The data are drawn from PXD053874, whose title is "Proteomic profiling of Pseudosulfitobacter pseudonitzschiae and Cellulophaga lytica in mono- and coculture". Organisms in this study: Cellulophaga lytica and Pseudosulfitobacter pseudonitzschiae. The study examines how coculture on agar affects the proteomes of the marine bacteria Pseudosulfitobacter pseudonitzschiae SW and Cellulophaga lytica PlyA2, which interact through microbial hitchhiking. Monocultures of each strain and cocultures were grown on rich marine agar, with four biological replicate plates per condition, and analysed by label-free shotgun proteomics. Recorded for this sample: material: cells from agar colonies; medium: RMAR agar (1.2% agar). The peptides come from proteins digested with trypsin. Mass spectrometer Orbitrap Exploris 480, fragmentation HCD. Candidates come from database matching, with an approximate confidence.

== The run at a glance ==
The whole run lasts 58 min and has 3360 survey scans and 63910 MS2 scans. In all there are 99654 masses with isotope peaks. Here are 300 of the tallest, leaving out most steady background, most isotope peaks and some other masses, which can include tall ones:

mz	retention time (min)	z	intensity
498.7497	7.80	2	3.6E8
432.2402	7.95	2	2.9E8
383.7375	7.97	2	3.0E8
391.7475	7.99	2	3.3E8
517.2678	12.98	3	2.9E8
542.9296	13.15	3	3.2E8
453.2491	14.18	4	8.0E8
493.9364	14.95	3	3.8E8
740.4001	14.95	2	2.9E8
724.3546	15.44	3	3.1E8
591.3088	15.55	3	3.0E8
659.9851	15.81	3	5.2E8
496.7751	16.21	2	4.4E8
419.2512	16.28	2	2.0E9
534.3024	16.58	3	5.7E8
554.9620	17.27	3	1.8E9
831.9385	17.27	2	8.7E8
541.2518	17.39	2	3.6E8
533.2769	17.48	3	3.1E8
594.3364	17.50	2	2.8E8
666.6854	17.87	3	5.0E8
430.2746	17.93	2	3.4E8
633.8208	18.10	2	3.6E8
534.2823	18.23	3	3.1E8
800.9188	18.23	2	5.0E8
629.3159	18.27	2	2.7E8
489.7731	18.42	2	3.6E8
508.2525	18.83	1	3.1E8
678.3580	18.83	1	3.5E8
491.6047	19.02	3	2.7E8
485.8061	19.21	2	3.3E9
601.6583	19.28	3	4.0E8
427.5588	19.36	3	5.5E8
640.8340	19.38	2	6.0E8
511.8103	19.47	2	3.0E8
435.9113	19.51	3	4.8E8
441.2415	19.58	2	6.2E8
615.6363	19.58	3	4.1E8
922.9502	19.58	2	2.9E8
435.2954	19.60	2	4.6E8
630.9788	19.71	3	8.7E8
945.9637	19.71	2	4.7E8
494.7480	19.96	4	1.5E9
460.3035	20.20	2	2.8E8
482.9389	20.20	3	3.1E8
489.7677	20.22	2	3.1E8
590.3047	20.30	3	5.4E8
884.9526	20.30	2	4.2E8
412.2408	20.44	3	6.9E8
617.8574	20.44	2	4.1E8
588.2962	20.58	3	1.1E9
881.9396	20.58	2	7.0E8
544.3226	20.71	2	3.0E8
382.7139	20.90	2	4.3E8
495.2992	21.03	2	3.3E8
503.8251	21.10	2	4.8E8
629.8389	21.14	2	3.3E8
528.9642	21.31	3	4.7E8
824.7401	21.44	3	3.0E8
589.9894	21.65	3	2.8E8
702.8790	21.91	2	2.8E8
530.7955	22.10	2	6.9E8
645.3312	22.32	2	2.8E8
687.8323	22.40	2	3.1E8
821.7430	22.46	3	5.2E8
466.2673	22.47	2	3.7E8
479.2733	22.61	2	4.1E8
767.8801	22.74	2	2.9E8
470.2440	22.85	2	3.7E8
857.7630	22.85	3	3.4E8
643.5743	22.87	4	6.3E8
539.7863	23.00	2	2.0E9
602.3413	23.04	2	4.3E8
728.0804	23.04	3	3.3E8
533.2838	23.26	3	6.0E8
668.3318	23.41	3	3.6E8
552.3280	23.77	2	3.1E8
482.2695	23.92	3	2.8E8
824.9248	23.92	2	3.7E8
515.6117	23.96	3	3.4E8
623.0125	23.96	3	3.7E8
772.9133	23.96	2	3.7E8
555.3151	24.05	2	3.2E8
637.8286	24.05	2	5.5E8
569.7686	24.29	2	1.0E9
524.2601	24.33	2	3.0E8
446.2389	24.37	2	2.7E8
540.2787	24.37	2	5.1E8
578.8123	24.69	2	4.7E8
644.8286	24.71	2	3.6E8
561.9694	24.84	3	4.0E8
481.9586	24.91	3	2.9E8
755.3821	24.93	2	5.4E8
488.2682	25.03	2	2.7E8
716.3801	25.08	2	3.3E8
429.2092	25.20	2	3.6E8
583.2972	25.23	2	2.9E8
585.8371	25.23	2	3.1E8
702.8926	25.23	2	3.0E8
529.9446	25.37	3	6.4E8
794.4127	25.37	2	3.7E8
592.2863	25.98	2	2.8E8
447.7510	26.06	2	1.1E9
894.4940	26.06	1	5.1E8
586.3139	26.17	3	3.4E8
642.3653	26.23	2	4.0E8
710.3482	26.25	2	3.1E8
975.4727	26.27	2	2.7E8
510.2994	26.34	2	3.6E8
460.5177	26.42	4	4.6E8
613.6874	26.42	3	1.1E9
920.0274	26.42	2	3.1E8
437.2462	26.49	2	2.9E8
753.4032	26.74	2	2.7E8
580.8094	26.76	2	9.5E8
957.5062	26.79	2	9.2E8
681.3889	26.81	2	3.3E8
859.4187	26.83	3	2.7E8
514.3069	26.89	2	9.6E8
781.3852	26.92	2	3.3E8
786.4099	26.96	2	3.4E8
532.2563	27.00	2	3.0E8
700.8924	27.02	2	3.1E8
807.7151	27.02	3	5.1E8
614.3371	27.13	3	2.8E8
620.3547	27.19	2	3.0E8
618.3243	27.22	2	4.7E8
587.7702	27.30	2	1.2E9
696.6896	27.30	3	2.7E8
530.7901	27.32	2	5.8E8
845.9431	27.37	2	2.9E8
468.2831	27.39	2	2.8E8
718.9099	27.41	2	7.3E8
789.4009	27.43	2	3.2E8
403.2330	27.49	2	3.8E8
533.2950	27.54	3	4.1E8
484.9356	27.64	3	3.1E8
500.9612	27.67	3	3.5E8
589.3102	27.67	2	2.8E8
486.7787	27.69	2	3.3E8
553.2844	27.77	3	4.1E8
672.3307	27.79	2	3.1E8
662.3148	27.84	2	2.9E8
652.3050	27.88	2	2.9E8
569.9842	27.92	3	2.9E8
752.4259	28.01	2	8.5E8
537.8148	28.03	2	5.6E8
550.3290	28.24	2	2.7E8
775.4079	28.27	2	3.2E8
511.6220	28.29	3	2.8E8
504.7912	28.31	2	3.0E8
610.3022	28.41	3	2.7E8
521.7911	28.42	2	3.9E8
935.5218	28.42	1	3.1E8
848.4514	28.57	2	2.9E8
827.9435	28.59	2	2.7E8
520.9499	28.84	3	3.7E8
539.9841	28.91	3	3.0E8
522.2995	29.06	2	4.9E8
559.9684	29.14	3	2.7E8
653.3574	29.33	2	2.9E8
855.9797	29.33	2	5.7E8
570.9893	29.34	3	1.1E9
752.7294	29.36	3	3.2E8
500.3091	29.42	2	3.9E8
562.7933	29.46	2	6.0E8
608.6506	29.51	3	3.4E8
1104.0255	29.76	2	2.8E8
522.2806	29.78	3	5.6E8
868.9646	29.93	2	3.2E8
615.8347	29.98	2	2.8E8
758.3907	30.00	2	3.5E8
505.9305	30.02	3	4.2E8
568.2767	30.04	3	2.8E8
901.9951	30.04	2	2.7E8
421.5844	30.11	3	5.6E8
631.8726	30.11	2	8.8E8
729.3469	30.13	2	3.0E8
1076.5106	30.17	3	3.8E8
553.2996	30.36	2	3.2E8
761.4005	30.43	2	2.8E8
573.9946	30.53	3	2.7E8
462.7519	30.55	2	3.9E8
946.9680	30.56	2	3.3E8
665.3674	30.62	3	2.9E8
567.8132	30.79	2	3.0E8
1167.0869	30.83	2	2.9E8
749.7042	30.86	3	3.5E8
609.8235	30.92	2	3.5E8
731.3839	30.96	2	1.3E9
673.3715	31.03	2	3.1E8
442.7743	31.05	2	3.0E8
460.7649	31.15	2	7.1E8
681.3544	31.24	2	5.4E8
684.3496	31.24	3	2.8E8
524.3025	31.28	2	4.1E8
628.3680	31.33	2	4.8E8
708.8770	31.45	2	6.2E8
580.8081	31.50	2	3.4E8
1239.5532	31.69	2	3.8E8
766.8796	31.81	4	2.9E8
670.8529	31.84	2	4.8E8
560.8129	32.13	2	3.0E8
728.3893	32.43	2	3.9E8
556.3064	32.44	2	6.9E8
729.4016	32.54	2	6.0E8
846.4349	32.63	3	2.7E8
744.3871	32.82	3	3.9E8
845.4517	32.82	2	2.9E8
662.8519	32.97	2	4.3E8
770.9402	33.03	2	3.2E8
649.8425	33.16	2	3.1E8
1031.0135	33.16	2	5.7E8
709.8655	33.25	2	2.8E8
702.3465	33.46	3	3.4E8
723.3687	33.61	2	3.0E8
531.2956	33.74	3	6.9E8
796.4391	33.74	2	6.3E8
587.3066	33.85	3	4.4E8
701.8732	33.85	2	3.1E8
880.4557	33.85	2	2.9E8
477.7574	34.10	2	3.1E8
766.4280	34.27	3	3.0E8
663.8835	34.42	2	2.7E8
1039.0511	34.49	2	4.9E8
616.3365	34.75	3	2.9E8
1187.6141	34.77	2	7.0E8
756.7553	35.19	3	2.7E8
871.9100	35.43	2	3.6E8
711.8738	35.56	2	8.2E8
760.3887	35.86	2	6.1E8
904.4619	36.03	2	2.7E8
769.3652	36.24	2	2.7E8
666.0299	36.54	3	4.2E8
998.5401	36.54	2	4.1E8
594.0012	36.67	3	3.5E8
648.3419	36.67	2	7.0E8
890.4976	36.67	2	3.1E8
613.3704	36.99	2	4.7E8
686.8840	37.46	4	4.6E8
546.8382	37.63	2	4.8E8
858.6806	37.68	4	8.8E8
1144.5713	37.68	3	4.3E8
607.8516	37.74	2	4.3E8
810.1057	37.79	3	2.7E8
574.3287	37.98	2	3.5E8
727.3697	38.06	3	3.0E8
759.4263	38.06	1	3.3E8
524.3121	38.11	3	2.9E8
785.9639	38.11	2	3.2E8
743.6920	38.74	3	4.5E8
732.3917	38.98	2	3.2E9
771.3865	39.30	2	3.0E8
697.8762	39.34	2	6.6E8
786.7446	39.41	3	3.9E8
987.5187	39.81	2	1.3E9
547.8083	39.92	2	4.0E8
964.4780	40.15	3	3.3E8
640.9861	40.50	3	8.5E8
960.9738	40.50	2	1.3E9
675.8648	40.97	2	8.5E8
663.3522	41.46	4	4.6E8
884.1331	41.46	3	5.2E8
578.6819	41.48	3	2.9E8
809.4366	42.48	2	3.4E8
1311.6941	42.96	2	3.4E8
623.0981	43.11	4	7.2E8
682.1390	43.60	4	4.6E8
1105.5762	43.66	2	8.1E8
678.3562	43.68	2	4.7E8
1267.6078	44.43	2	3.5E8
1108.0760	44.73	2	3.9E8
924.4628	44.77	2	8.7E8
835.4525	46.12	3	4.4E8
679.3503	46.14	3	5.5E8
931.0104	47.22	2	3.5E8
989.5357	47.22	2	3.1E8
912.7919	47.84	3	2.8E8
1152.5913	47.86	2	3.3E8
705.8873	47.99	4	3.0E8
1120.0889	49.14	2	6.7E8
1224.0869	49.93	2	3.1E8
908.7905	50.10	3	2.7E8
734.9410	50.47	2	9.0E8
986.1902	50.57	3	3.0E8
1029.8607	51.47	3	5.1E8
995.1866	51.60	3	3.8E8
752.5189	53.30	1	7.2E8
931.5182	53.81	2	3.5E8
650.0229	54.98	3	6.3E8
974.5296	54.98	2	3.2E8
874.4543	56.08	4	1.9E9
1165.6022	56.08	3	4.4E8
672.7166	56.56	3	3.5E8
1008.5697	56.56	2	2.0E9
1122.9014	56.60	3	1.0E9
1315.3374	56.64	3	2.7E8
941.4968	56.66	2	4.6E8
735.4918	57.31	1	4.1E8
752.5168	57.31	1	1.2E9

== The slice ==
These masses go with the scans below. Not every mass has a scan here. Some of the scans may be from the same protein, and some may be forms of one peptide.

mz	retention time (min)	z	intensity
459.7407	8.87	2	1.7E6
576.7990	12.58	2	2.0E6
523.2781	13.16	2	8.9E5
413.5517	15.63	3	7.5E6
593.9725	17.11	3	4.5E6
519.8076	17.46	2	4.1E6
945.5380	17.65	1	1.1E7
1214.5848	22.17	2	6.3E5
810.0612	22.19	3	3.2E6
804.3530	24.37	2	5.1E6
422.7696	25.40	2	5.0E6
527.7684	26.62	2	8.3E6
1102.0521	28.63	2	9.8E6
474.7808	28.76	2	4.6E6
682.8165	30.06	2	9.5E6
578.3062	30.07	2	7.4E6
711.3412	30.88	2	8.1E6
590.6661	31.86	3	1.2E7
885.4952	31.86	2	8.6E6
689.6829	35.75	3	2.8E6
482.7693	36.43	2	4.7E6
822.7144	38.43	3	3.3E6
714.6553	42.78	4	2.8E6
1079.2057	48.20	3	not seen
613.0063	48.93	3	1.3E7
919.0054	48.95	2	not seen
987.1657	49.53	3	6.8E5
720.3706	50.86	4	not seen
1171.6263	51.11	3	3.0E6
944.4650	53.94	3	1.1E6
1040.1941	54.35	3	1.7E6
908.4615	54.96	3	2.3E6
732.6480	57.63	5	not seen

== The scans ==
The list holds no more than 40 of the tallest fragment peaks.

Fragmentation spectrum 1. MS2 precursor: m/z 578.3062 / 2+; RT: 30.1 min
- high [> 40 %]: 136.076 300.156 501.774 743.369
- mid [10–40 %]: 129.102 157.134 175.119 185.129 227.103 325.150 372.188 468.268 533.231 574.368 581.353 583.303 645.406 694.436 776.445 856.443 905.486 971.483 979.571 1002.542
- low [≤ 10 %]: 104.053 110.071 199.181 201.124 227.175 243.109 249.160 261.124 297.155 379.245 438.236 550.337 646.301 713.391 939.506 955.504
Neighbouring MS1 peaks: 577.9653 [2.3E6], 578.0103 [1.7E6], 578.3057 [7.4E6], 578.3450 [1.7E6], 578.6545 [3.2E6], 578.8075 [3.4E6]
Annotation: 175.119 [y1 +R], 533.231 [y5], 743.369 [y7 +PL], 372.188 [y7++], 971.483 [y9 +DL], 185.129 [b2 +AL], 300.156 [b3 +D], 157.134 [a2]
Call: ALDLPLGDADR (prob. 0.99)
Likely interfering peptide: QNVLIYPEMAGTLKR [z=3] - 243.109 [b2], 574.368 [y5], 645.406 [y6], 776.445 [y7], 905.486 [y8], 1002.542 [y9]

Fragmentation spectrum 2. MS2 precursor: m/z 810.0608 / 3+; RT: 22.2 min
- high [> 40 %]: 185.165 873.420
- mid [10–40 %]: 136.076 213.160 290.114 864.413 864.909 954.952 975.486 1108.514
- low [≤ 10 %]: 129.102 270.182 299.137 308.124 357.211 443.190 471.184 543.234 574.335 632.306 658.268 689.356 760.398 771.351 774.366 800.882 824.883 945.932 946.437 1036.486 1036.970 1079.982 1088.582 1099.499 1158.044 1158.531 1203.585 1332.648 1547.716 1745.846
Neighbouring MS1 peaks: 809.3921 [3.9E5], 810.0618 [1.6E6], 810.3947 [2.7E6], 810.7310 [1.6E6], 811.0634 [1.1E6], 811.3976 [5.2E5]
Annotation: 574.335 [y5], 689.356 [y6 +D], 760.398 [y7 +A], 975.486 [y9 +TN], 1088.582 [y10 +I], 1203.585 [y11 +D], 1332.648 [y12 +E], 1547.716 [y14 +SQ], 774.366 [y14++], 824.883 [y15++ +T], 1745.846 [y16 +P], 873.420 [y16++], 954.952 [y17++ +Y], 1036.486 [y18++ +Y], 1079.982 [y19++ +S], 1108.514 [y20++ +G], 1158.044 [y21++ +V], 213.160 [b2 +IV], 270.182 [b3 +G], 357.211 [b4 +S], 129.102 [y1-H2O], 864.413 [y16-H2O++], 864.909 [y16-NH3++], 945.932 [y17-H2O++], 946.437 [y17-NH3++], 1099.499 [y20-H2O++], 185.165 [a2], 290.114 [internal-GSY-H2O], 308.124 [internal-GSY], 658.268 [internal-PTSQED], 136.076 [immonium Y]
Call: IVGSYYPTSQEDITNADNANKK (prob. 0.99)

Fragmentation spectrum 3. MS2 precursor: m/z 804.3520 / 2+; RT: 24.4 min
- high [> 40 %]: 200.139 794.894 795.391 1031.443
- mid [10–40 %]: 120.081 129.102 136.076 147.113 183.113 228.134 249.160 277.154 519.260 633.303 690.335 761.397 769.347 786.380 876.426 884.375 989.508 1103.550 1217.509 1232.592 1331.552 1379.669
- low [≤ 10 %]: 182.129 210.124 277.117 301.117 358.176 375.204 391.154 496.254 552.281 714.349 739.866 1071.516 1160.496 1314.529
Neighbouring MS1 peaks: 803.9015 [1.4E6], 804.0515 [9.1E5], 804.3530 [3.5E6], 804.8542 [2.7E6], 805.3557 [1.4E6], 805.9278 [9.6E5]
Annotation: 496.254 [y4], 769.347 [y7 +GTD], 884.375 [y8 +D], 1031.443 [y9 +F], 1160.496 [y10 +E], 1217.509 [y11 +G], 1331.552 [y12 +N], 277.154 [b2 +IY], 1314.529 [y12-NH3], 249.160 [a2], 301.117 [internal-NGE], 120.081 [immonium F], 136.076 [immonium Y]
Call: IYNGEFDGTDTYGR (prob. 0.99)

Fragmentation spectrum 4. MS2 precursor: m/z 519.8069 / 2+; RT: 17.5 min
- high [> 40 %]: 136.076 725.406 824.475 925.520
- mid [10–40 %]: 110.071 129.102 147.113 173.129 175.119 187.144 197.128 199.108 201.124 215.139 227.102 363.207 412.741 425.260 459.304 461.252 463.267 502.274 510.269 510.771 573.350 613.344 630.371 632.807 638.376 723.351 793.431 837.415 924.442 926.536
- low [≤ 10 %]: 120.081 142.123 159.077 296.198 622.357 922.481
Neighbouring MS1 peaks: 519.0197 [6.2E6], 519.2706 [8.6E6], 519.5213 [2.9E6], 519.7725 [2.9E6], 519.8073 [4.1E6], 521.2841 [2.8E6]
Annotation: 175.119 [y1 +R], 425.260 [y3 +HI], 638.376 [y5 +NV], 725.406 [y6 +S], 363.207 [y6++], 824.475 [y7 +V], 412.741 [y7++], 925.520 [y8 +T], 463.267 [y8++], 215.139 [b2 +IT], 197.128 [b2-H2O], 296.198 [b3-H2O], 187.144 [a2], 173.129 [internal-TV-CO], 201.124 [internal-TV], 110.071 [immonium H]
Call: ITVSNVHIR (prob. 0.99)
Likely interfering peptide: QLVHFDKADPEYGNGVRK [z=4] - 147.113 [y1], 459.304 [y4], 573.350 [y5], 630.371 [y6], 793.431 [y7], 922.481 [y8]

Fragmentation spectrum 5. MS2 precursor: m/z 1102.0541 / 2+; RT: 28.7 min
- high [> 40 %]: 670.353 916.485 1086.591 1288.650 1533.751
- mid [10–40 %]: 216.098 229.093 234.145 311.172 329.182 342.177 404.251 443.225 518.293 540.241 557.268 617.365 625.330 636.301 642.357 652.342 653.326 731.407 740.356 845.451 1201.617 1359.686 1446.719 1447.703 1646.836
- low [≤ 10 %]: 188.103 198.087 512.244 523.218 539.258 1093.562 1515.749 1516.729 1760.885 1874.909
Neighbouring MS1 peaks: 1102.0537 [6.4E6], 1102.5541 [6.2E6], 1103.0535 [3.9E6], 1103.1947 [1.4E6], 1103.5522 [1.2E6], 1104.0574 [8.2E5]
Annotation: 234.145 [y2 +SK], 404.251 [y4 +GL], 518.293 [y5 +N], 617.365 [y6 +V], 731.407 [y7 +N], 845.451 [y8 +N], 916.485 [y9 +A], 1086.591 [y11 +GI], 1201.617 [y12 +D], 1288.650 [y13 +S], 1359.686 [y14 +A], 1446.719 [y15 +S], 1533.751 [y16 +S], 1646.836 [y17 +I], 1760.885 [y18 +N], 1874.909 [y19 +N], 216.098 [b2 +NT], 329.182 [b3 +I], 443.225 [b4 +N], 557.268 [b5 +N], 670.353 [b6 +I], 1515.749 [y16-H2O], 1516.729 [y16-NH3], 198.087 [b2-H2O], 311.172 [b3-H2O], 539.258 [b5-H2O], 540.241 [b5-NH3], 652.342 [b6-H2O], 653.326 [b6-NH3], 740.356 [b7-NH3], 188.103 [a2], 642.357 [a6], 229.093 [internal-NN], 342.177 [internal-INN]
Call: NTINNISSASDGIANNVNGLSK (prob. 0.99)

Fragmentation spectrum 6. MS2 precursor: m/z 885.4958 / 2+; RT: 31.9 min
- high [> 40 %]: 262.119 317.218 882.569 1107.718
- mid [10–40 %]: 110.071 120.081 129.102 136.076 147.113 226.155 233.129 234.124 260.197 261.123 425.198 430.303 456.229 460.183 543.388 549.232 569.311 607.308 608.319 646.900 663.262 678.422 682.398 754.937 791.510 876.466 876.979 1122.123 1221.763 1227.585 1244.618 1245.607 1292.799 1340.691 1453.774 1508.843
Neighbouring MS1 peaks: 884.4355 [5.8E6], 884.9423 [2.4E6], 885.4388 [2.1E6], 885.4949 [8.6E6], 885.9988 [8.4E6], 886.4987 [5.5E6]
Annotation: 147.113 [y1 +K], 260.197 [y2 +L], 317.218 [y3 +G], 430.303 [y4 +I], 543.388 [y5 +L], 882.569 [y8 +PIE], 1107.718 [y10 +PK], 1221.763 [y11 +N], 1292.799 [y12 +A], 646.900 [y12++], 754.937 [y14++ +SE], 262.119 [b2 +NF], 549.232 [b5 +SEA], 1340.691 [b12], 1453.774 [b13 +I], 129.102 [y1-H2O], 460.183 [b4-H2O], 234.124 [a2], 876.979 [prec-NH3++], 226.155 [internal-PK], 678.422 [internal-PKPIEL], 120.081 [immonium F]
Call: NFSEANPKPIELIGLK (prob. 0.99)

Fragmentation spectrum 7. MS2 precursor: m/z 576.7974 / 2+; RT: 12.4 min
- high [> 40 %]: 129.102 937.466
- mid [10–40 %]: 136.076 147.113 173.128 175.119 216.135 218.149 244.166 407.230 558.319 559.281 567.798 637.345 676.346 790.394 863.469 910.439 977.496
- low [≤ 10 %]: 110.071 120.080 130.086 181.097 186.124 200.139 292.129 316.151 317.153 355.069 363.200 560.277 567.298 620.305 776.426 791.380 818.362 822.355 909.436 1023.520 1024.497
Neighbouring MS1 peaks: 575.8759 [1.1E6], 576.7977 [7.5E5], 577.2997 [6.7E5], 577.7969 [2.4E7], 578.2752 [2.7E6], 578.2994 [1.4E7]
Annotation: 147.113 [y1 +K], 218.149 [y2 +A], 676.346 [y6], 790.394 [y7 +N], 937.466 [y8 +F], 216.135 [b2 +SK], 363.200 [b3 +F], 822.355 [b7], 129.102 [y1-H2O], 130.086 [y1-NH3], 200.139 [y2-H2O], 567.798 [prec-H2O++], 120.080 [immonium F]
Call: SKFNSEELAK (prob. 0.99)

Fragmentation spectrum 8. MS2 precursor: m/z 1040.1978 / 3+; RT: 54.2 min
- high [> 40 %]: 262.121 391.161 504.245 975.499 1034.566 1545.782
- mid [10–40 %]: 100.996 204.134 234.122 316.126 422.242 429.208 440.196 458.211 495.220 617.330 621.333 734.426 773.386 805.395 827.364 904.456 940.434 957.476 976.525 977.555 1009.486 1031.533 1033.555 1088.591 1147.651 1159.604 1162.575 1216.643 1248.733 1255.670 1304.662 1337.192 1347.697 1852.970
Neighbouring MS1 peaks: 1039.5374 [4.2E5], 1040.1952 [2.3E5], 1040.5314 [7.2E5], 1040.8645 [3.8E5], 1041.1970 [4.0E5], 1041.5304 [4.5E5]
Annotation: 805.395 [y7], 904.456 [y8 +V], 975.499 [y9 +A], 1088.591 [y10 +I], 1216.643 [y12 +GA], 1545.782 [y15 +PTM], 262.121 [b2 +NF], 391.161 [b3 +E], 504.245 [b4 +L], 617.330 [b5 +I], 234.122 [a2], 316.126 [internal-SNN], 429.208 [internal-SNNI], 458.211 [internal-PTMGA]
Call: NFELINSDLVSNNIPTMGAIAVTELEDAK (prob. 0.90)

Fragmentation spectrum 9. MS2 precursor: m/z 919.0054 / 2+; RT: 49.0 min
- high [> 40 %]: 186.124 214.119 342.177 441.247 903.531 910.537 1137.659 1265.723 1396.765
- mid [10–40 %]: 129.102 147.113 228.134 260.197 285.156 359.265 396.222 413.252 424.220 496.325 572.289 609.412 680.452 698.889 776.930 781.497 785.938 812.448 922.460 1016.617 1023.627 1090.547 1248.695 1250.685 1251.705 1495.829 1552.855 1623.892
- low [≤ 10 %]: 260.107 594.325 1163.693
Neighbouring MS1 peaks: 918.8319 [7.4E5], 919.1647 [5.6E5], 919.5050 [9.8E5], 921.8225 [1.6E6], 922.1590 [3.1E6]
Annotation: 147.113 [y1 +K], 260.197 [y2 +L], 359.265 [y3 +V], 496.325 [y4 +H], 609.412 [y5 +L], 680.452 [y6 +A], 781.497 [y7 +T], 910.537 [y8 +E], 1023.627 [y9 +I], 1137.659 [y10 +N], 1265.723 [y11 +Q], 1396.765 [y12 +M], 698.889 [y12++], 1495.829 [y13 +V], 1552.855 [y14 +G], 776.930 [y14++], 1623.892 [y15 +A], 812.448 [y15++], 214.119 [b2 +NV], 285.156 [b3 +A], 342.177 [b4 +G], 441.247 [b5 +V], 572.289 [b6 +M], 129.102 [y1-H2O], 1248.695 [y11-NH3], 424.220 [b5-NH3], 186.124 [a2], 413.252 [a5], 228.134 [internal-NI], 260.107 [internal-MQ]
Call: NVAGVMQNIETALHVLK (prob. 0.99)

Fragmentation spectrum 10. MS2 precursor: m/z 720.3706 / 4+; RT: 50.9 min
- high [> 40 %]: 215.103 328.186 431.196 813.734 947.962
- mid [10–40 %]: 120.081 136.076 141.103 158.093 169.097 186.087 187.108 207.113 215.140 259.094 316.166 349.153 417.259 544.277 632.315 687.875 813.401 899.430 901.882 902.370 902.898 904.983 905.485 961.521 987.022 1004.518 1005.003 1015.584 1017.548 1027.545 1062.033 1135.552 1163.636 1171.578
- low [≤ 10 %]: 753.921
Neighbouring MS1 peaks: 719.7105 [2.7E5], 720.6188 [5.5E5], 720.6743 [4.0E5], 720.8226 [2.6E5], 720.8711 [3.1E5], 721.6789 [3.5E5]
Annotation: 417.259 [y4], 1017.548 [y9], 899.430 [y15++], 947.962 [y16++ +P], 632.315 [y16+++], 1004.518 [y17++ +I], 1062.033 [y18++ +D], 1135.552 [y19++ +F], 813.401 [y21+++ +PA], 215.103 [b2 +DV], 328.186 [b3 +L], 158.093 [y1-NH3], 187.108 [a2], 141.103 [internal-PA-CO], 169.097 [internal-PA], 259.094 [internal-EE], 316.166 [internal-PAF], 431.196 [internal-PAFD], 544.277 [internal-PAFDI], 120.081 [immonium F], 813.734 [y21+++ 13C]
Call: DVLLPAFDIPEEFVFEEDKIDGGKR (prob. 0.90)

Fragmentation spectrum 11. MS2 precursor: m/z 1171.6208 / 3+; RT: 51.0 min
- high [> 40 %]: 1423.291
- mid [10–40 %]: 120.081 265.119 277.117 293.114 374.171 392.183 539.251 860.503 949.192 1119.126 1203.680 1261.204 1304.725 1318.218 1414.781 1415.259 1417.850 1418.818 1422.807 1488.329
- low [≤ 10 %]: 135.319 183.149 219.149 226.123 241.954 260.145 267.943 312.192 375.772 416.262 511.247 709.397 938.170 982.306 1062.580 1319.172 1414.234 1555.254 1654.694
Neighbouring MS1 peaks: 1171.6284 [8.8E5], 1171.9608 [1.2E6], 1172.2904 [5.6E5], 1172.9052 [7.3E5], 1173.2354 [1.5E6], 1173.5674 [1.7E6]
Annotation: 416.262 [y3 +LQR], 860.503 [y7], 1203.680 [y10 +TNK], 1304.725 [y11 +T], 1062.580 [y18++], 1119.126 [y19++ +I], 1261.204 [y22++ +NGL], 1318.218 [y23++ +N], 1423.291 [y25++ +PI], 293.114 [b2 +EY], 392.183 [b3 +V], 539.251 [b4 +F], 1414.781 [y25-NH3++], 374.171 [b3-H2O], 265.119 [a2], 277.117 [internal-FE], 120.081 [immonium F]
Call: EYVFEPINNGLIN[Deamidated]DTYLVLTTNKPAYILQR (prob. 0.50); else EYVFEPINNGLINDTYLVLTTN[Deamidated]KPAYILQR (prob. 0.05); else EYVFEPINN[Deamidated]GLINDTYLVLTTNKPAYILQR (prob. 0.05); else something unlisted (prob. 0.40)
Same sequence; the site is what is uncertain.

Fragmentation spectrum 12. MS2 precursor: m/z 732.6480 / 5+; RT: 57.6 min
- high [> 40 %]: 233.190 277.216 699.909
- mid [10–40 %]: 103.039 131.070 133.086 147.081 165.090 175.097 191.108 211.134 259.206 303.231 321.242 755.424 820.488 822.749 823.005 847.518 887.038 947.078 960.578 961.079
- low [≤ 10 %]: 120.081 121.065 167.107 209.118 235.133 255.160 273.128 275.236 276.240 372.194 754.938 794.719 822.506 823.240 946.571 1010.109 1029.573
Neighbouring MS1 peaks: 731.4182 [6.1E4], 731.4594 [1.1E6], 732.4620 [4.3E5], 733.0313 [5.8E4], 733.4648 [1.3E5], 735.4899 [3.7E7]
Annotation: no ion series assigned
Call: none found

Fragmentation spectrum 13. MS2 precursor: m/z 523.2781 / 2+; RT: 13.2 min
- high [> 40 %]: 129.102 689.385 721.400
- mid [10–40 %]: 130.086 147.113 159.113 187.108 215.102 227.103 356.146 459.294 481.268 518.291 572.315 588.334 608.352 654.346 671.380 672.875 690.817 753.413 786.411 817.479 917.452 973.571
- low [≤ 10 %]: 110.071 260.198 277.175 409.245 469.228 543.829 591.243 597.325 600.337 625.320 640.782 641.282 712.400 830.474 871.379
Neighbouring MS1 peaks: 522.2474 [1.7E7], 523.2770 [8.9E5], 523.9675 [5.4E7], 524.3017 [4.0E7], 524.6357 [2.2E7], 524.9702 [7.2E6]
Annotation: 572.315 [y6], 671.380 [y7 +V], 786.411 [y8 +D], 917.452 [y9 +M], 654.346 [y7-NH3]
Call: KMDVSVGPGR (prob. 0.90)
Likely interfering peptide: KPEEIGVKTEAQIK [z=3] - 147.113 [y1], 260.198 [y2], 459.294 [y4], 588.334 [y5], 597.325 [b5], 689.385 [y6], 753.413 [b7], 817.479 [y7], 973.571 [y9]

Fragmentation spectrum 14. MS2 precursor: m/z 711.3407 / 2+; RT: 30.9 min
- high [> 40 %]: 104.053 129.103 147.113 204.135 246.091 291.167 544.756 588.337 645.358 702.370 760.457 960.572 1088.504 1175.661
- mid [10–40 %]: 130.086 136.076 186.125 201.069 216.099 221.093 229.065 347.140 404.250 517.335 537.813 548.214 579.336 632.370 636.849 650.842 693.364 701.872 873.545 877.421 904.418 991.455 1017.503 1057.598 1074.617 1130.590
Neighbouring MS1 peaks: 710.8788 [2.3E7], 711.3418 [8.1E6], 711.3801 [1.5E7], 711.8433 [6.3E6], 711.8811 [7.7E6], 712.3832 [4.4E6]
Annotation: 147.113 [y1 +K], 991.455 [y7], 1088.504 [y8 +P], 544.756 [y8++], 221.093 [b2 +YG], 129.103 [y1-H2O], 130.086 [y1-NH3], 136.076 [immonium Y]
Call: YGLPNQEYYFK (prob. 0.99)
Likely interfering peptide: MNTNSIKDLLSGK [z=2] - 204.135 [y2], 246.091 [b2], 291.167 [y3], 347.140 [b3], 404.250 [y4], 517.335 [y5], 548.214 [b5], 760.457 [y7], 873.545 [y8], 904.418 [b8], 960.572 [y9], 1017.503 [b9], 1074.617 [y10], 1130.590 [b10], 1175.661 [y11]

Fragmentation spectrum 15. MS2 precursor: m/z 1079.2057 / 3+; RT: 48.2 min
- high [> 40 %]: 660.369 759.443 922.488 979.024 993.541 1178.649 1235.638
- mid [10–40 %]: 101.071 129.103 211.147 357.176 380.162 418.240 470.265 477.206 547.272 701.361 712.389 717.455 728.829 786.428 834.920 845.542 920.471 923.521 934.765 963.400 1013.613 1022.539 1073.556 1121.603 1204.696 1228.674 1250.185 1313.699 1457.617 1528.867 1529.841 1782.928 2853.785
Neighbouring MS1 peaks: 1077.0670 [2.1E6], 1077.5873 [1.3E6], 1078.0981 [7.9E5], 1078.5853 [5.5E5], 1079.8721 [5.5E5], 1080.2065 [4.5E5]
Annotation: 418.240 [y4], 660.369 [y6 +LE], 759.443 [y7 +V], 922.488 [y8 +Y], 993.541 [y9 +A], 1121.603 [y10 +Q], 1235.638 [y11 +N], 357.176 [b3 +INE], 470.265 [b4 +L], 712.389 [b6 +LE], 101.071 [immonium Q]
Call: INELLEISEGDDLESETLNQAYVLEGSVR (prob. 0.90)

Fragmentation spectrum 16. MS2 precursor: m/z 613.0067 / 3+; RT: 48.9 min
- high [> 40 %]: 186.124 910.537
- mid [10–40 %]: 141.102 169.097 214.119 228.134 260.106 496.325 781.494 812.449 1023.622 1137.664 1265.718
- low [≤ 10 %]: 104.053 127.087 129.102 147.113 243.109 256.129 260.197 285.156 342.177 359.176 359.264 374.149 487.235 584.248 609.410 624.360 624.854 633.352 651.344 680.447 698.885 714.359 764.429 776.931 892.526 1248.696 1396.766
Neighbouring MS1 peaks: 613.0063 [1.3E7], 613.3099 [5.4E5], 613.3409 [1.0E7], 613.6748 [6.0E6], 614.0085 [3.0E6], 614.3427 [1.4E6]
Same neutral mass as scan 9, in a different charge state and at about the same time. Recurring here: that scan's y8, y9, y10, y11, y12, y12++, y14++ and y15++.
Annotation: 147.113 [y1 +K], 260.197 [y2 +L], 359.264 [y3 +V], 496.325 [y4 +H], 609.410 [y5 +L], 680.447 [y6 +A], 781.494 [y7 +T], 910.537 [y8 +E], 1023.622 [y9 +I], 1137.664 [y10 +N], 1265.718 [y11 +Q], 1396.766 [y12 +M], 698.885 [y12++], 776.931 [y14++ +GV], 812.449 [y15++ +A], 214.119 [b2 +NV], 285.156 [b3 +A], 342.177 [b4 +G], 129.102 [y1-H2O], 892.526 [y8-H2O], 1248.696 [y11-NH3], 624.360 [y11-H2O++], 624.854 [y11-NH3++], 186.124 [a2], 228.134 [internal-NI], 243.109 [internal-QN], 260.106 [internal-MQ], 359.176 [internal-VMQ], 374.149 [internal-MQN], 487.235 [internal-MQNI], 104.053 [immonium M]
Call: NVAGVMQNIETALHVLK (prob. 0.99)

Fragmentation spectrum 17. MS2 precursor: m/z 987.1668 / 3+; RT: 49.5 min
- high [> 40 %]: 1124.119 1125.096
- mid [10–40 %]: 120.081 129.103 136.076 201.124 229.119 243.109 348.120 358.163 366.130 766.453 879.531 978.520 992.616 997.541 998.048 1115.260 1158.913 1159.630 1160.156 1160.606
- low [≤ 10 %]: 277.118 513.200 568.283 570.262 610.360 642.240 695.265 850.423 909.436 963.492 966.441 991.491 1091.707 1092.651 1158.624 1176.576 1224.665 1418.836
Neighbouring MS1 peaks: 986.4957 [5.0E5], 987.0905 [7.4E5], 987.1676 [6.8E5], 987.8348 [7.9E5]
Annotation: 610.360 [y5], 766.453 [y7 +GV], 879.531 [y8 +L], 992.616 [y9 +I], 1418.836 [y14], 997.541 [y19++], 1124.119 [y22++ +PGV], 1159.630 [y23++ +A], 366.130 [b3 +DSY], 513.200 [b4 +F], 642.240 [b5 +E], 129.103 [y1-H2O], 348.120 [b3-H2O], 695.265 [b6-H2O], 277.118 [internal-FE], 120.081 [immonium F], 136.076 [immonium Y], 998.048 [y19++ 13C]
Call: DSYFEAPGVAQDFNGQAAVILGVFSTKK (prob. 0.90)

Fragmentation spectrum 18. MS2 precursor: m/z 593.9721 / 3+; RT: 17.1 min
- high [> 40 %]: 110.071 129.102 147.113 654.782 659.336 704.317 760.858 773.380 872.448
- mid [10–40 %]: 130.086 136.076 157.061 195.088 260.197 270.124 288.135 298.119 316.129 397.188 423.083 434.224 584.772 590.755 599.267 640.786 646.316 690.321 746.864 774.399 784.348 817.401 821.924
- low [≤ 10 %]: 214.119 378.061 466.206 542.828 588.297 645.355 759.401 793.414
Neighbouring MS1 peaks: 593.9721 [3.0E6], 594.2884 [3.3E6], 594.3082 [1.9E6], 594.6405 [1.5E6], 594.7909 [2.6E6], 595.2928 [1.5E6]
Annotation: 147.113 [y1 +K], 260.197 [y2 +I], 542.828 [y9++], 793.414 [y13++], 821.924 [y14++ +G], 195.088 [b2 +HG], 590.755 [b10++], 654.782 [b11++ +Q], 704.317 [b12++ +V], 760.858 [b13++ +L], 817.401 [b14++ +I], 129.102 [y1-H2O], 130.086 [y1-NH3], 588.297 [prec-NH3+++], 214.119 [internal-VN], 110.071 [immonium H]
Call: HGQEDEDRVNQVLIK (prob. 0.99)
Likely interfering peptide: EWVNPQGETK [z=2] - 316.129 [b2], 434.224 [y4], 659.336 [y6], 773.380 [y7], 872.448 [y8]

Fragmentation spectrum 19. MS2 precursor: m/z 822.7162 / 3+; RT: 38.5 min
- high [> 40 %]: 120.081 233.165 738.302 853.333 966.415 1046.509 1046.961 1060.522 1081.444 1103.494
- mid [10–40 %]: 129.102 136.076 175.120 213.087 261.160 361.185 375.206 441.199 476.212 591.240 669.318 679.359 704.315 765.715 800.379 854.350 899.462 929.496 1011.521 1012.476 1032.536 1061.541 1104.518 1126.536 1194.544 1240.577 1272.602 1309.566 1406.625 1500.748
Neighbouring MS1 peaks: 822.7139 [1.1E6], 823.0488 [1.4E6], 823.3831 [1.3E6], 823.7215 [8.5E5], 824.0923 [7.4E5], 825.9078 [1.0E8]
Annotation: 175.120 [y1 +R], 361.185 [y3 +EG], 476.212 [y4 +D], 591.240 [y5 +D], 738.302 [y6 +F], 853.333 [y7 +D], 966.415 [y8 +I], 1081.444 [y9 +D], 1194.544 [y10 +I], 1309.566 [y11 +D], 1406.625 [y12 +P], 1103.494 [y19++], 261.160 [b2 +FL], 375.206 [b3 +N], 929.496 [b8], 1060.522 [b9 +M], 1272.602 [b11 +PD], 233.165 [a2], 1032.536 [a9], 213.087 [internal-PD], 441.199 [internal-PDID], 120.081 [immonium F]
Call: FLNPDRVSMPDIDIDFDDEGR (prob. 0.99)

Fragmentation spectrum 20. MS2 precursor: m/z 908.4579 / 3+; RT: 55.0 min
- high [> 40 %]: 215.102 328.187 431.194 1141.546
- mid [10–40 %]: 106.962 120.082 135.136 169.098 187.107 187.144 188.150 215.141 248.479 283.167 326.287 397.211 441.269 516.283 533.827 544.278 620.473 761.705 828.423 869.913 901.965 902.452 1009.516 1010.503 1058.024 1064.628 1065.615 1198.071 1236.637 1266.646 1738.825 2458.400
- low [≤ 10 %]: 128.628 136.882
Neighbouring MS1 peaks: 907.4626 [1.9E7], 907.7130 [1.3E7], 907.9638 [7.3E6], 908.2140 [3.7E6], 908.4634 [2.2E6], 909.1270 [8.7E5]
Annotation: 1738.825 [y15], 869.913 [y15++], 1141.546 [y20++], 215.102 [b2 +DV], 328.187 [b3 +L], 441.269 [b4 +L], 187.107 [a2], 902.452 [prec-NH3+++], 169.098 [internal-PA], 431.194 [internal-PAFD], 544.278 [internal-PAFDI], 120.082 [immonium F]
Call: DVLLPAFDIPEEFVFEEDKIDGGK picked at isotope +1 (prob. 0.60); else something unlisted (prob. 0.40)

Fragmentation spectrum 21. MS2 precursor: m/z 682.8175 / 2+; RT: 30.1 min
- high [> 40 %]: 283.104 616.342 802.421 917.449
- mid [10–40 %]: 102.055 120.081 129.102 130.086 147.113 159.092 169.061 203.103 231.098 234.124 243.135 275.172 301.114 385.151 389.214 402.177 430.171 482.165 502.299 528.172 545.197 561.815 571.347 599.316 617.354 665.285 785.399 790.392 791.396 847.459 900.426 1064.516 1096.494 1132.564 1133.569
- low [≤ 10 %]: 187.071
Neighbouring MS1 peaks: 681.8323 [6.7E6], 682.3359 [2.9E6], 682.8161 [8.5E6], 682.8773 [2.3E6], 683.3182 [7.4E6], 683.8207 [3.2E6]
Annotation: 147.113 [y1 +K], 275.172 [y3 +GA], 389.214 [y4 +N], 502.299 [y5 +L], 616.342 [y6 +N], 802.421 [y7 +W], 917.449 [y8 +D], 1064.516 [y9 +F], 187.071 [b2 +EG], 301.114 [b3 +N], 129.102 [y1-H2O], 130.086 [y1-NH3], 599.316 [y6-NH3], 785.399 [y7-NH3], 900.426 [y8-NH3], 169.061 [b2-H2O], 283.104 [b3-H2O], 430.171 [b4-H2O], 545.197 [b5-H2O], 102.055 [a1], 120.081 [immonium F], 159.092 [immonium W]
Call: EGNFDWNLNGAK (prob. 0.99)

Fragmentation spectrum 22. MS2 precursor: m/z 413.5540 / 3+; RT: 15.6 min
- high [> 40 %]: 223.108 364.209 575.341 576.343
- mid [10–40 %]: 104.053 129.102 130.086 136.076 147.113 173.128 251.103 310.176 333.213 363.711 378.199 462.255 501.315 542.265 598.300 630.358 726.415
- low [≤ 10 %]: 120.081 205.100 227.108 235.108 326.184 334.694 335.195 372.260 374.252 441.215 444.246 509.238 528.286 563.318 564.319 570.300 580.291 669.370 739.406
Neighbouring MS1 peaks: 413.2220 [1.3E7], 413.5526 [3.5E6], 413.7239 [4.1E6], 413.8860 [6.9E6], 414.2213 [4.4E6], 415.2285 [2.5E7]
Annotation: 147.113 [y1 +K], 310.176 [y2 +Y], 129.102 [y1-H2O], 130.086 [y1-NH3], 441.215 [b4-H2O], 136.076 [immonium Y]
Call: TDNKVLNGSYK (prob. 0.45); else KLETSGLMSGSK picked at isotope +1 (prob. 0.20); else something unlisted (prob. 0.35)
More than one sequence is compatible with the scan.

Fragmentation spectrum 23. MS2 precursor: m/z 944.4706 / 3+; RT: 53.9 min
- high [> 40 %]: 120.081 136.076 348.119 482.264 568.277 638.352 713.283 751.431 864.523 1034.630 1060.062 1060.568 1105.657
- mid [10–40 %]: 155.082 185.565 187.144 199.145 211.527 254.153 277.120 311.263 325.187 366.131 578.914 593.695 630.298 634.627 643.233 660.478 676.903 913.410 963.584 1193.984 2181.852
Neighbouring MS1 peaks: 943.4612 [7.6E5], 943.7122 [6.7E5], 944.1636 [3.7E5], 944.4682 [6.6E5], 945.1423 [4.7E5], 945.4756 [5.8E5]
Relative to scan 17, the neutral mass is about 128.09 Da lighter. The peaks in common include that scan's b3. Shifted by that mass, divided by the ion's charge: scan 17's y5 to 482.264 (y4 here), y7 to 638.352 (y6 here), y8 to 751.431 (y7 here), y9 to 864.523 (y8 here), y22++ to 1060.062 (y21++ here).
Annotation: 482.264 [y4], 638.352 [y6 +GV], 751.431 [y7 +L], 864.523 [y8 +I], 963.584 [y9 +V], 1034.630 [y10 +A], 1105.657 [y11 +A], 1060.062 [y21++], 366.131 [b3 +DSY], 713.283 [b6 +FEA], 348.119 [b3-H2O], 155.082 [internal-PG], 277.120 [internal-FE], 325.187 [internal-APGV], 568.277 [internal-PGVAQD], 120.081 [immonium F], 136.076 [immonium Y], 1060.568 [y21++ 13C]
Call: DSYFEAPGVAQDFNGQAAVILGVFSTK (prob. 0.90)

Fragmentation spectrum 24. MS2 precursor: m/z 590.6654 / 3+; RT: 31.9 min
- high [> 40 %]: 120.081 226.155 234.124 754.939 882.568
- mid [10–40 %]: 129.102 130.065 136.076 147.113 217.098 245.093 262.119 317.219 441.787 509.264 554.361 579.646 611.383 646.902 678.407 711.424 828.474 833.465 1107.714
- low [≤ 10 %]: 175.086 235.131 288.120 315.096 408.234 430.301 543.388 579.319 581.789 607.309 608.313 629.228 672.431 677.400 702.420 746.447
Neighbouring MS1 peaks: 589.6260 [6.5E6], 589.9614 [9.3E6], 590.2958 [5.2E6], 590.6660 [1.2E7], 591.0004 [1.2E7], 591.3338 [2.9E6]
The same neutral mass as scan 6, in a different charge state and at about the same time. Recurring here: that scan's y1, y3, y4, y5, y8, y10, y12++ and y14++.
Annotation: 147.113 [y1 +K], 317.219 [y3 +GL], 430.301 [y4 +I], 543.388 [y5 +L], 672.431 [y6 +E], 882.568 [y8 +PI], 441.787 [y8++], 1107.714 [y10 +PK], 554.361 [y10++], 611.383 [y11++ +N], 646.902 [y12++ +A], 711.424 [y13++ +E], 754.939 [y14++ +S], 828.474 [y15++ +F], 262.119 [b2 +NF], 129.102 [y1-H2O], 702.420 [y13-H2O++], 245.093 [b2-NH3], 234.124 [a2], 226.155 [internal-PK], 288.120 [internal-SEA], 120.081 [immonium F]
Call: NFSEANPKPIELIGLK (prob. 0.99)

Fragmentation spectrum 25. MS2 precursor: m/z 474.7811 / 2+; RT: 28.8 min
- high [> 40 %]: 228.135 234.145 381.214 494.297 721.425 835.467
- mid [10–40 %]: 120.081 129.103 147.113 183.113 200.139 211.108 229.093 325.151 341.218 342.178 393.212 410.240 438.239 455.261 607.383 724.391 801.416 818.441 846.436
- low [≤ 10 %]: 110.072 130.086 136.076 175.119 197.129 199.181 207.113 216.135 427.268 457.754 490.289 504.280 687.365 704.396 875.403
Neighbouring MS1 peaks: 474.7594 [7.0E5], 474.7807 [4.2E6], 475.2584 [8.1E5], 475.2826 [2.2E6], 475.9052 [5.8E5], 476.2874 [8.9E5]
Annotation: 147.113 [y1 +K], 234.145 [y2 +S], 381.214 [y3 +F], 494.297 [y4 +L], 607.383 [y5 +I], 721.425 [y6 +N], 835.467 [y7 +N], 228.135 [b2 +LN], 342.178 [b3 +N], 455.261 [b4 +I], 129.103 [y1-H2O], 130.086 [y1-NH3], 216.135 [y2-H2O], 704.396 [y6-NH3], 818.441 [y7-NH3], 211.108 [b2-NH3], 325.151 [b3-NH3], 438.239 [b4-NH3], 200.139 [a2], 427.268 [a4], 229.093 [internal-NN], 341.218 [internal-NIL], 120.081 [immonium F]
Call: LNNILFSK (prob. 0.99)

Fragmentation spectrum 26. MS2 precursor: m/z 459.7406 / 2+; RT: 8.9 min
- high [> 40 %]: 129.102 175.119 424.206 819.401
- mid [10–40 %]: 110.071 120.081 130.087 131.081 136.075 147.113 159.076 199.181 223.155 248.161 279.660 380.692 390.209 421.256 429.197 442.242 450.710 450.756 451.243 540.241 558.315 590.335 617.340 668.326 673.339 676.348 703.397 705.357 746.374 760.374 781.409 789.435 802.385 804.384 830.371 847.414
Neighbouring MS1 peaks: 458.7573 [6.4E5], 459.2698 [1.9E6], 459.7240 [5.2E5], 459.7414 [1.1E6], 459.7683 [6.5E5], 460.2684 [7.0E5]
Annotation: 147.113 [y1 +K], 590.335 [y4 +EWK], 705.357 [y5 +D], 819.401 [y6 +N], 129.102 [y1-H2O], 130.087 [y1-NH3], 802.385 [y6-NH3]
Call: VNDEWKK (prob. 0.90)
Likely interfering peptide: ASSDHFVR [z=2] - 159.076 [b2], 175.119 [y1], 421.256 [y3], 558.315 [y4], 673.339 [y5], 760.374 [y6]

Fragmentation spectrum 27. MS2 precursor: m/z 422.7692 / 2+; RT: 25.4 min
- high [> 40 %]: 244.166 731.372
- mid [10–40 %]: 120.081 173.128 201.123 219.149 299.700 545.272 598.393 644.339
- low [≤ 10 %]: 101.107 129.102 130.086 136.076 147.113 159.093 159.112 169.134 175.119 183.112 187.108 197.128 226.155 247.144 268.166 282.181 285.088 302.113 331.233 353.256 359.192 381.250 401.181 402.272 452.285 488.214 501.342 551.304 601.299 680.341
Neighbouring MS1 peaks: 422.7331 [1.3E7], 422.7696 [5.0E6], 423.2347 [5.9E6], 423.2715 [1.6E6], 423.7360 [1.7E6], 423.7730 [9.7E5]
Annotation: 147.113 [y1 +K], 331.233 [y3 +LA], 402.272 [y4 +A], 501.342 [y5 +V], 598.393 [y6 +P], 299.700 [y6++], 247.144 [b2 +FV], 129.102 [y1-H2O], 130.086 [y1-NH3], 201.123 [y2-NH3], 219.149 [a2], 268.166 [internal-PVA], 381.250 [internal-PVAL], 452.285 [internal-PVALA], 101.107 [immonium K], 120.081 [immonium F]
Call: FVPVALAK (prob. 0.99)
Likely interfering peptide: ISVWDPK [z=2] - 244.166 [y2], 359.192 [y3], 545.272 [y4], 601.299 [b5], 644.339 [y5], 731.372 [y6]

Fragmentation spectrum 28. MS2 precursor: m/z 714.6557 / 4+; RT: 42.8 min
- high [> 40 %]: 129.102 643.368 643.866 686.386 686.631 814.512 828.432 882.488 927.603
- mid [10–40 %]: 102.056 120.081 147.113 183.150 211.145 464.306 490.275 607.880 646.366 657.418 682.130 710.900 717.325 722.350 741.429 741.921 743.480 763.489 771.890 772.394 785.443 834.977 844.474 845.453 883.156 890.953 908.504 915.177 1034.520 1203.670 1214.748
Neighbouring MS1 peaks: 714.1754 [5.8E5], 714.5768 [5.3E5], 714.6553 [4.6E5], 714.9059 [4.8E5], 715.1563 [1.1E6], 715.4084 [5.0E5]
Annotation: 147.113 [y1 +K], 743.480 [y6], 814.512 [y7 +A], 927.603 [y8 +I], 464.306 [y8++], 1214.748 [y11 +SSL], 607.880 [y11++], 657.418 [y12++ +V], 763.489 [y14++ +VL], 844.474 [y22+++], 882.488 [y23+++ +N], 686.386 [y24++++ +P], 211.145 [b2 +LP], 717.325 [b6], 771.890 [b13++], 129.102 [y1-H2O], 183.150 [a2], 102.056 [immonium E], 686.631 [y24++++ 13C], 772.394 [b13++ 13C]
Call: LPNYNDKLNEEVLVSSLIANKLQLK (prob. 0.90)

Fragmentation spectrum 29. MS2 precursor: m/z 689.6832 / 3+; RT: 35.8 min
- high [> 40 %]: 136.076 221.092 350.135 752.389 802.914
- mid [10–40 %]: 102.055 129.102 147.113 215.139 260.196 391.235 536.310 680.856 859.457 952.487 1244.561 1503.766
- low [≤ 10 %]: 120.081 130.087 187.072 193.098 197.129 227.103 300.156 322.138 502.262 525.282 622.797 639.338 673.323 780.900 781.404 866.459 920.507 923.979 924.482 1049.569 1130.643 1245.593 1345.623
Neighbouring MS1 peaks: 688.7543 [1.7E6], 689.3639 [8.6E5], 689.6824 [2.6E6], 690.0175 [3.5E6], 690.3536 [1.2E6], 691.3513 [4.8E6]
Annotation: 147.113 [y1 +K], 260.196 [y2 +L], 536.310 [y4 +FE], 920.507 [y7 +RLD], 1049.569 [y8 +E], 525.282 [y8++], 639.338 [y10++ +ID], 1503.766 [y12 +PE], 752.389 [y12++], 802.914 [y13++ +T], 859.457 [y14++ +I], 923.979 [y15++ +E], 952.487 [y16++ +G], 221.092 [b2 +YG], 350.135 [b3 +E], 129.102 [y1-H2O], 130.087 [y1-NH3], 193.098 [a2], 322.138 [a3], 187.072 [internal-GE], 197.129 [internal-IT-H2O], 215.139 [internal-IT], 227.103 [internal-PE], 300.156 [internal-GEI], 102.055 [immonium E], 120.081 [immonium F], 136.076 [immonium Y], 924.482 [y15++ 13C]
Call: YGEITPEIDERLDFELK (prob. 0.99)

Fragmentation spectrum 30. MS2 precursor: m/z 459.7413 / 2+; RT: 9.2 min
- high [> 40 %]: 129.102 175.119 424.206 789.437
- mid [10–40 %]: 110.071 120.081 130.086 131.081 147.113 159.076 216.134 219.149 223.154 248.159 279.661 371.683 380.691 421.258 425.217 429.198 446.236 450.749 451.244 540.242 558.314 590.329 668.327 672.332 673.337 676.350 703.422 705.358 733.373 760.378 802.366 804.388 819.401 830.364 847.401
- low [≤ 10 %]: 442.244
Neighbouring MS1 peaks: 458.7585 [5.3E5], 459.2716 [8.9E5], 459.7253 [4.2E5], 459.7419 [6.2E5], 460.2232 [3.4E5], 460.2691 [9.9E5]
The same precursor as scan 26 and at about the same time. Recurring here: scan 26's y1, y4, y5 and y6.
Annotation: 147.113 [y1 +K], 590.329 [y4 +EWK], 705.358 [y5 +D], 819.401 [y6 +N], 129.102 [y1-H2O], 130.086 [y1-NH3], 802.366 [y6-NH3]
Call: VNDEWKK (prob. 0.85); else something unlisted (prob. 0.15)
Likely interfering peptide: ASSDHFVR [z=2] - 159.076 [b2], 175.119 [y1], 421.258 [y3], 558.314 [y4], 673.337 [y5], 760.378 [y6], 847.401 [y7]

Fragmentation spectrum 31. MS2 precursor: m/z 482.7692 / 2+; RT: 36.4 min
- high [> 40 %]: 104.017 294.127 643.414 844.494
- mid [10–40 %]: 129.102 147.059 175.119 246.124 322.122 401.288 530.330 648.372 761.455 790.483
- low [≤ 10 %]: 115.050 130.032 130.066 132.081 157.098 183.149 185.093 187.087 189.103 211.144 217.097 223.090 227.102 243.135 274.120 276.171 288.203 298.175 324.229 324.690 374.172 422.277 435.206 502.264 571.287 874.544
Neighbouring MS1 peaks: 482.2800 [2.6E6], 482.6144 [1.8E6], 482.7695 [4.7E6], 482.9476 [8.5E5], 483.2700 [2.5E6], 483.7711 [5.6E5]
Annotation: 175.119 [y1 +R], 288.203 [y2 +I], 401.288 [y3 +L], 530.330 [y4 +E], 643.414 [y5 +L], 790.483 [y6 +F], 322.122 [b2 +C[+71.0371]F], 435.206 [b3 +L], 147.059 [a1], 294.127 [a2], 243.135 [internal-LE]
Call: C[+71.0371]FLELIR (prob. 0.90)
Likely interfering peptide: SWSPIILPEFKK [z=3] - 274.120 [b2], 422.277 [y3], 571.287 [b5], 648.372 [y5], 761.455 [y6], 874.544 [y7]

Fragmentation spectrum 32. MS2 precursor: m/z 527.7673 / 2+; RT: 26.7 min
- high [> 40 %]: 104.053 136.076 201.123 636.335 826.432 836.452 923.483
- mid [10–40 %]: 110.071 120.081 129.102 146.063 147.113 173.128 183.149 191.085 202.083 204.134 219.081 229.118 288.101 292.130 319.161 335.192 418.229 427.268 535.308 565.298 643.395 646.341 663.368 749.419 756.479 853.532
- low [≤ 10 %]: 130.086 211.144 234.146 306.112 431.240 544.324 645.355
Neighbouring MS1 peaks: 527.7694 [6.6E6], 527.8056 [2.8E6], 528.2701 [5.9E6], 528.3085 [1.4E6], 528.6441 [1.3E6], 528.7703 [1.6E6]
Annotation: 147.113 [y1 +K], 204.134 [y2 +G], 319.161 [y3 +D], 418.229 [y4 +V], 565.298 [y5 +F], 636.335 [y6 +A], 749.419 [y7 +I], 836.452 [y8 +S], 923.483 [y9 +S], 219.081 [b2 +MS], 306.112 [b3 +S], 129.102 [y1-H2O], 130.086 [y1-NH3], 288.101 [b3-H2O], 191.085 [a2], 173.128 [internal-SI-CO], 201.123 [internal-SI], 104.053 [immonium M], 120.081 [immonium F]
Call: MSSIAFVDGK (prob. 0.99)

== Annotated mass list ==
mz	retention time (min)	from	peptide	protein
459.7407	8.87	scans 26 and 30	VNDEWKK	-
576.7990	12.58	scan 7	SKFNSEELAK	DNA polymerase III subunit alpha (F0RAX0)
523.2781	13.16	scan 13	KMDVSVGPGR	DNA polymerase III subunit alpha (F0RAX0)
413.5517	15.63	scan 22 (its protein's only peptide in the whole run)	TDNKVLNGSYK (only a guess)	MORN variant repeat-containing protein (F0RF44), if the peptide is right (rests on one peptide)
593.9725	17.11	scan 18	HGQEDEDRVNQVLIK	DNA polymerase III subunit alpha (F0RAX0)
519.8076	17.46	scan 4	ITVSNVHIR	Pectate lyase superfamily protein domain-containing protein (F0R9T9)
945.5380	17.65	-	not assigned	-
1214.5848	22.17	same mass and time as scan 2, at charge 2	IVGSYYPTSQEDITNADNANKK	Pectate lyase superfamily protein domain-containing protein (F0R9T9)
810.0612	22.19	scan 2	IVGSYYPTSQEDITNADNANKK	Pectate lyase superfamily protein domain-containing protein (F0R9T9)
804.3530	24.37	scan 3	IYNGEFDGTDTYGR	Pectate lyase superfamily protein domain-containing protein (F0R9T9)
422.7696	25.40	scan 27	FVPVALAK	DNA polymerase III subunit alpha (F0RAX0)
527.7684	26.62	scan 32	MSSIAFVDGK	DNA polymerase III subunit alpha (F0RAX0)
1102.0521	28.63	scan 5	NTINNISSASDGIANNVNGLSK	Pectate lyase superfamily protein domain-containing protein (F0R9T9)
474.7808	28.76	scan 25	LNNILFSK	Aminoglycoside phosphotransferase (F0RD12)
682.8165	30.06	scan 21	EGNFDWNLNGAK	Pectate lyase superfamily protein domain-containing protein (F0R9T9)
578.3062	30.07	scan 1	ALDLPLGDADR	DNA polymerase III subunit alpha (F0RAX0)
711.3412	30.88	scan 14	YGLPNQEYYFK	DNA polymerase III subunit alpha (F0RAX0)
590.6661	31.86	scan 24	NFSEANPKPIELIGLK	DNA polymerase III subunit alpha (F0RAX0)
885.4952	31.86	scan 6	NFSEANPKPIELIGLK	DNA polymerase III subunit alpha (F0RAX0)
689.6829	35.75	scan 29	YGEITPEIDERLDFELK	DNA polymerase III subunit alpha (F0RAX0)
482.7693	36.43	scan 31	C[+71.0371]FLELIR	DNA polymerase III subunit alpha (F0RAX0)
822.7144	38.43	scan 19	FLNPDRVSMPDIDIDFDDEGR	DNA polymerase III subunit alpha (F0RAX0)
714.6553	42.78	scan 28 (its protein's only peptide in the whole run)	LPNYNDKLNEEVLVSSLIANKLQLK	ABC3 transporter permease protein domain-containing protein (F0RFP9) (rests on one peptide)
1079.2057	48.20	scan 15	INELLEISEGDDLESETLNQAYVLEGSVR	DNA polymerase III subunit alpha (F0RAX0)
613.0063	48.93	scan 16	NVAGVMQNIETALHVLK	Aminoglycoside phosphotransferase (F0RD12)
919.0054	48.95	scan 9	NVAGVMQNIETALHVLK	Aminoglycoside phosphotransferase (F0RD12)
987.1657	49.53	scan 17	DSYFEAPGVAQDFNGQAAVILGVFSTKK	Pectate lyase superfamily protein domain-containing protein (F0R9T9)
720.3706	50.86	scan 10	DVLLPAFDIPEEFVFEEDKIDGGKR	DNA polymerase III subunit alpha (F0RAX0)
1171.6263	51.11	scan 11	EYVFEPINNGLIN[Deamidated]DTYLVLTTNKPAYILQR (only a guess)	Aminoglycoside phosphotransferase (F0RD12), if the peptide is right
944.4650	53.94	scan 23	DSYFEAPGVAQDFNGQAAVILGVFSTK	Pectate lyase superfamily protein domain-containing protein (F0R9T9)
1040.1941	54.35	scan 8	NFELINSDLVSNNIPTMGAIAVTELEDAK	Pectate lyase superfamily protein domain-containing protein (F0R9T9)
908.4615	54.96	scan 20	DVLLPAFDIPEEFVFEEDKIDGGK picked at isotope +1 (uncertain)	DNA polymerase III subunit alpha (F0RAX0), if the peptide is right
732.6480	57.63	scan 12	not assigned	-

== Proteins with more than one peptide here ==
- Scans 1, 6, 7, 10, 13, 14, 15, 18, 19, 24, 27, 29, 31 and 32: 13 peptides of DNA polymerase III subunit alpha (Celly_1702, F0RAX0). These scans cover residues 182-188, 206-221, 396-405, 468-482, 532-542, 576-600, 618-634, 657-666, 695-715, 752-762, 786-824 and 843-850 of its 1479 residues. Scan 20 may belong here too.
- Scans 2, 3, 4, 5, 8, 17, 21 and 23: 8 peptides of Pectate lyase superfamily protein domain-containing protein (Celly_2617, F0R9T9). These scans cover residues 66-87, 197-208, 237-250, 300-321, 386-422 and 428-456 of its 658 residues.
- Scans 9, 16 and 25: 2 peptides of Aminoglycoside phosphotransferase (Celly_0867, F0RD12). These scans cover residues 55-71 and 204-211 of its 348 residues. Scan 11 may belong here too.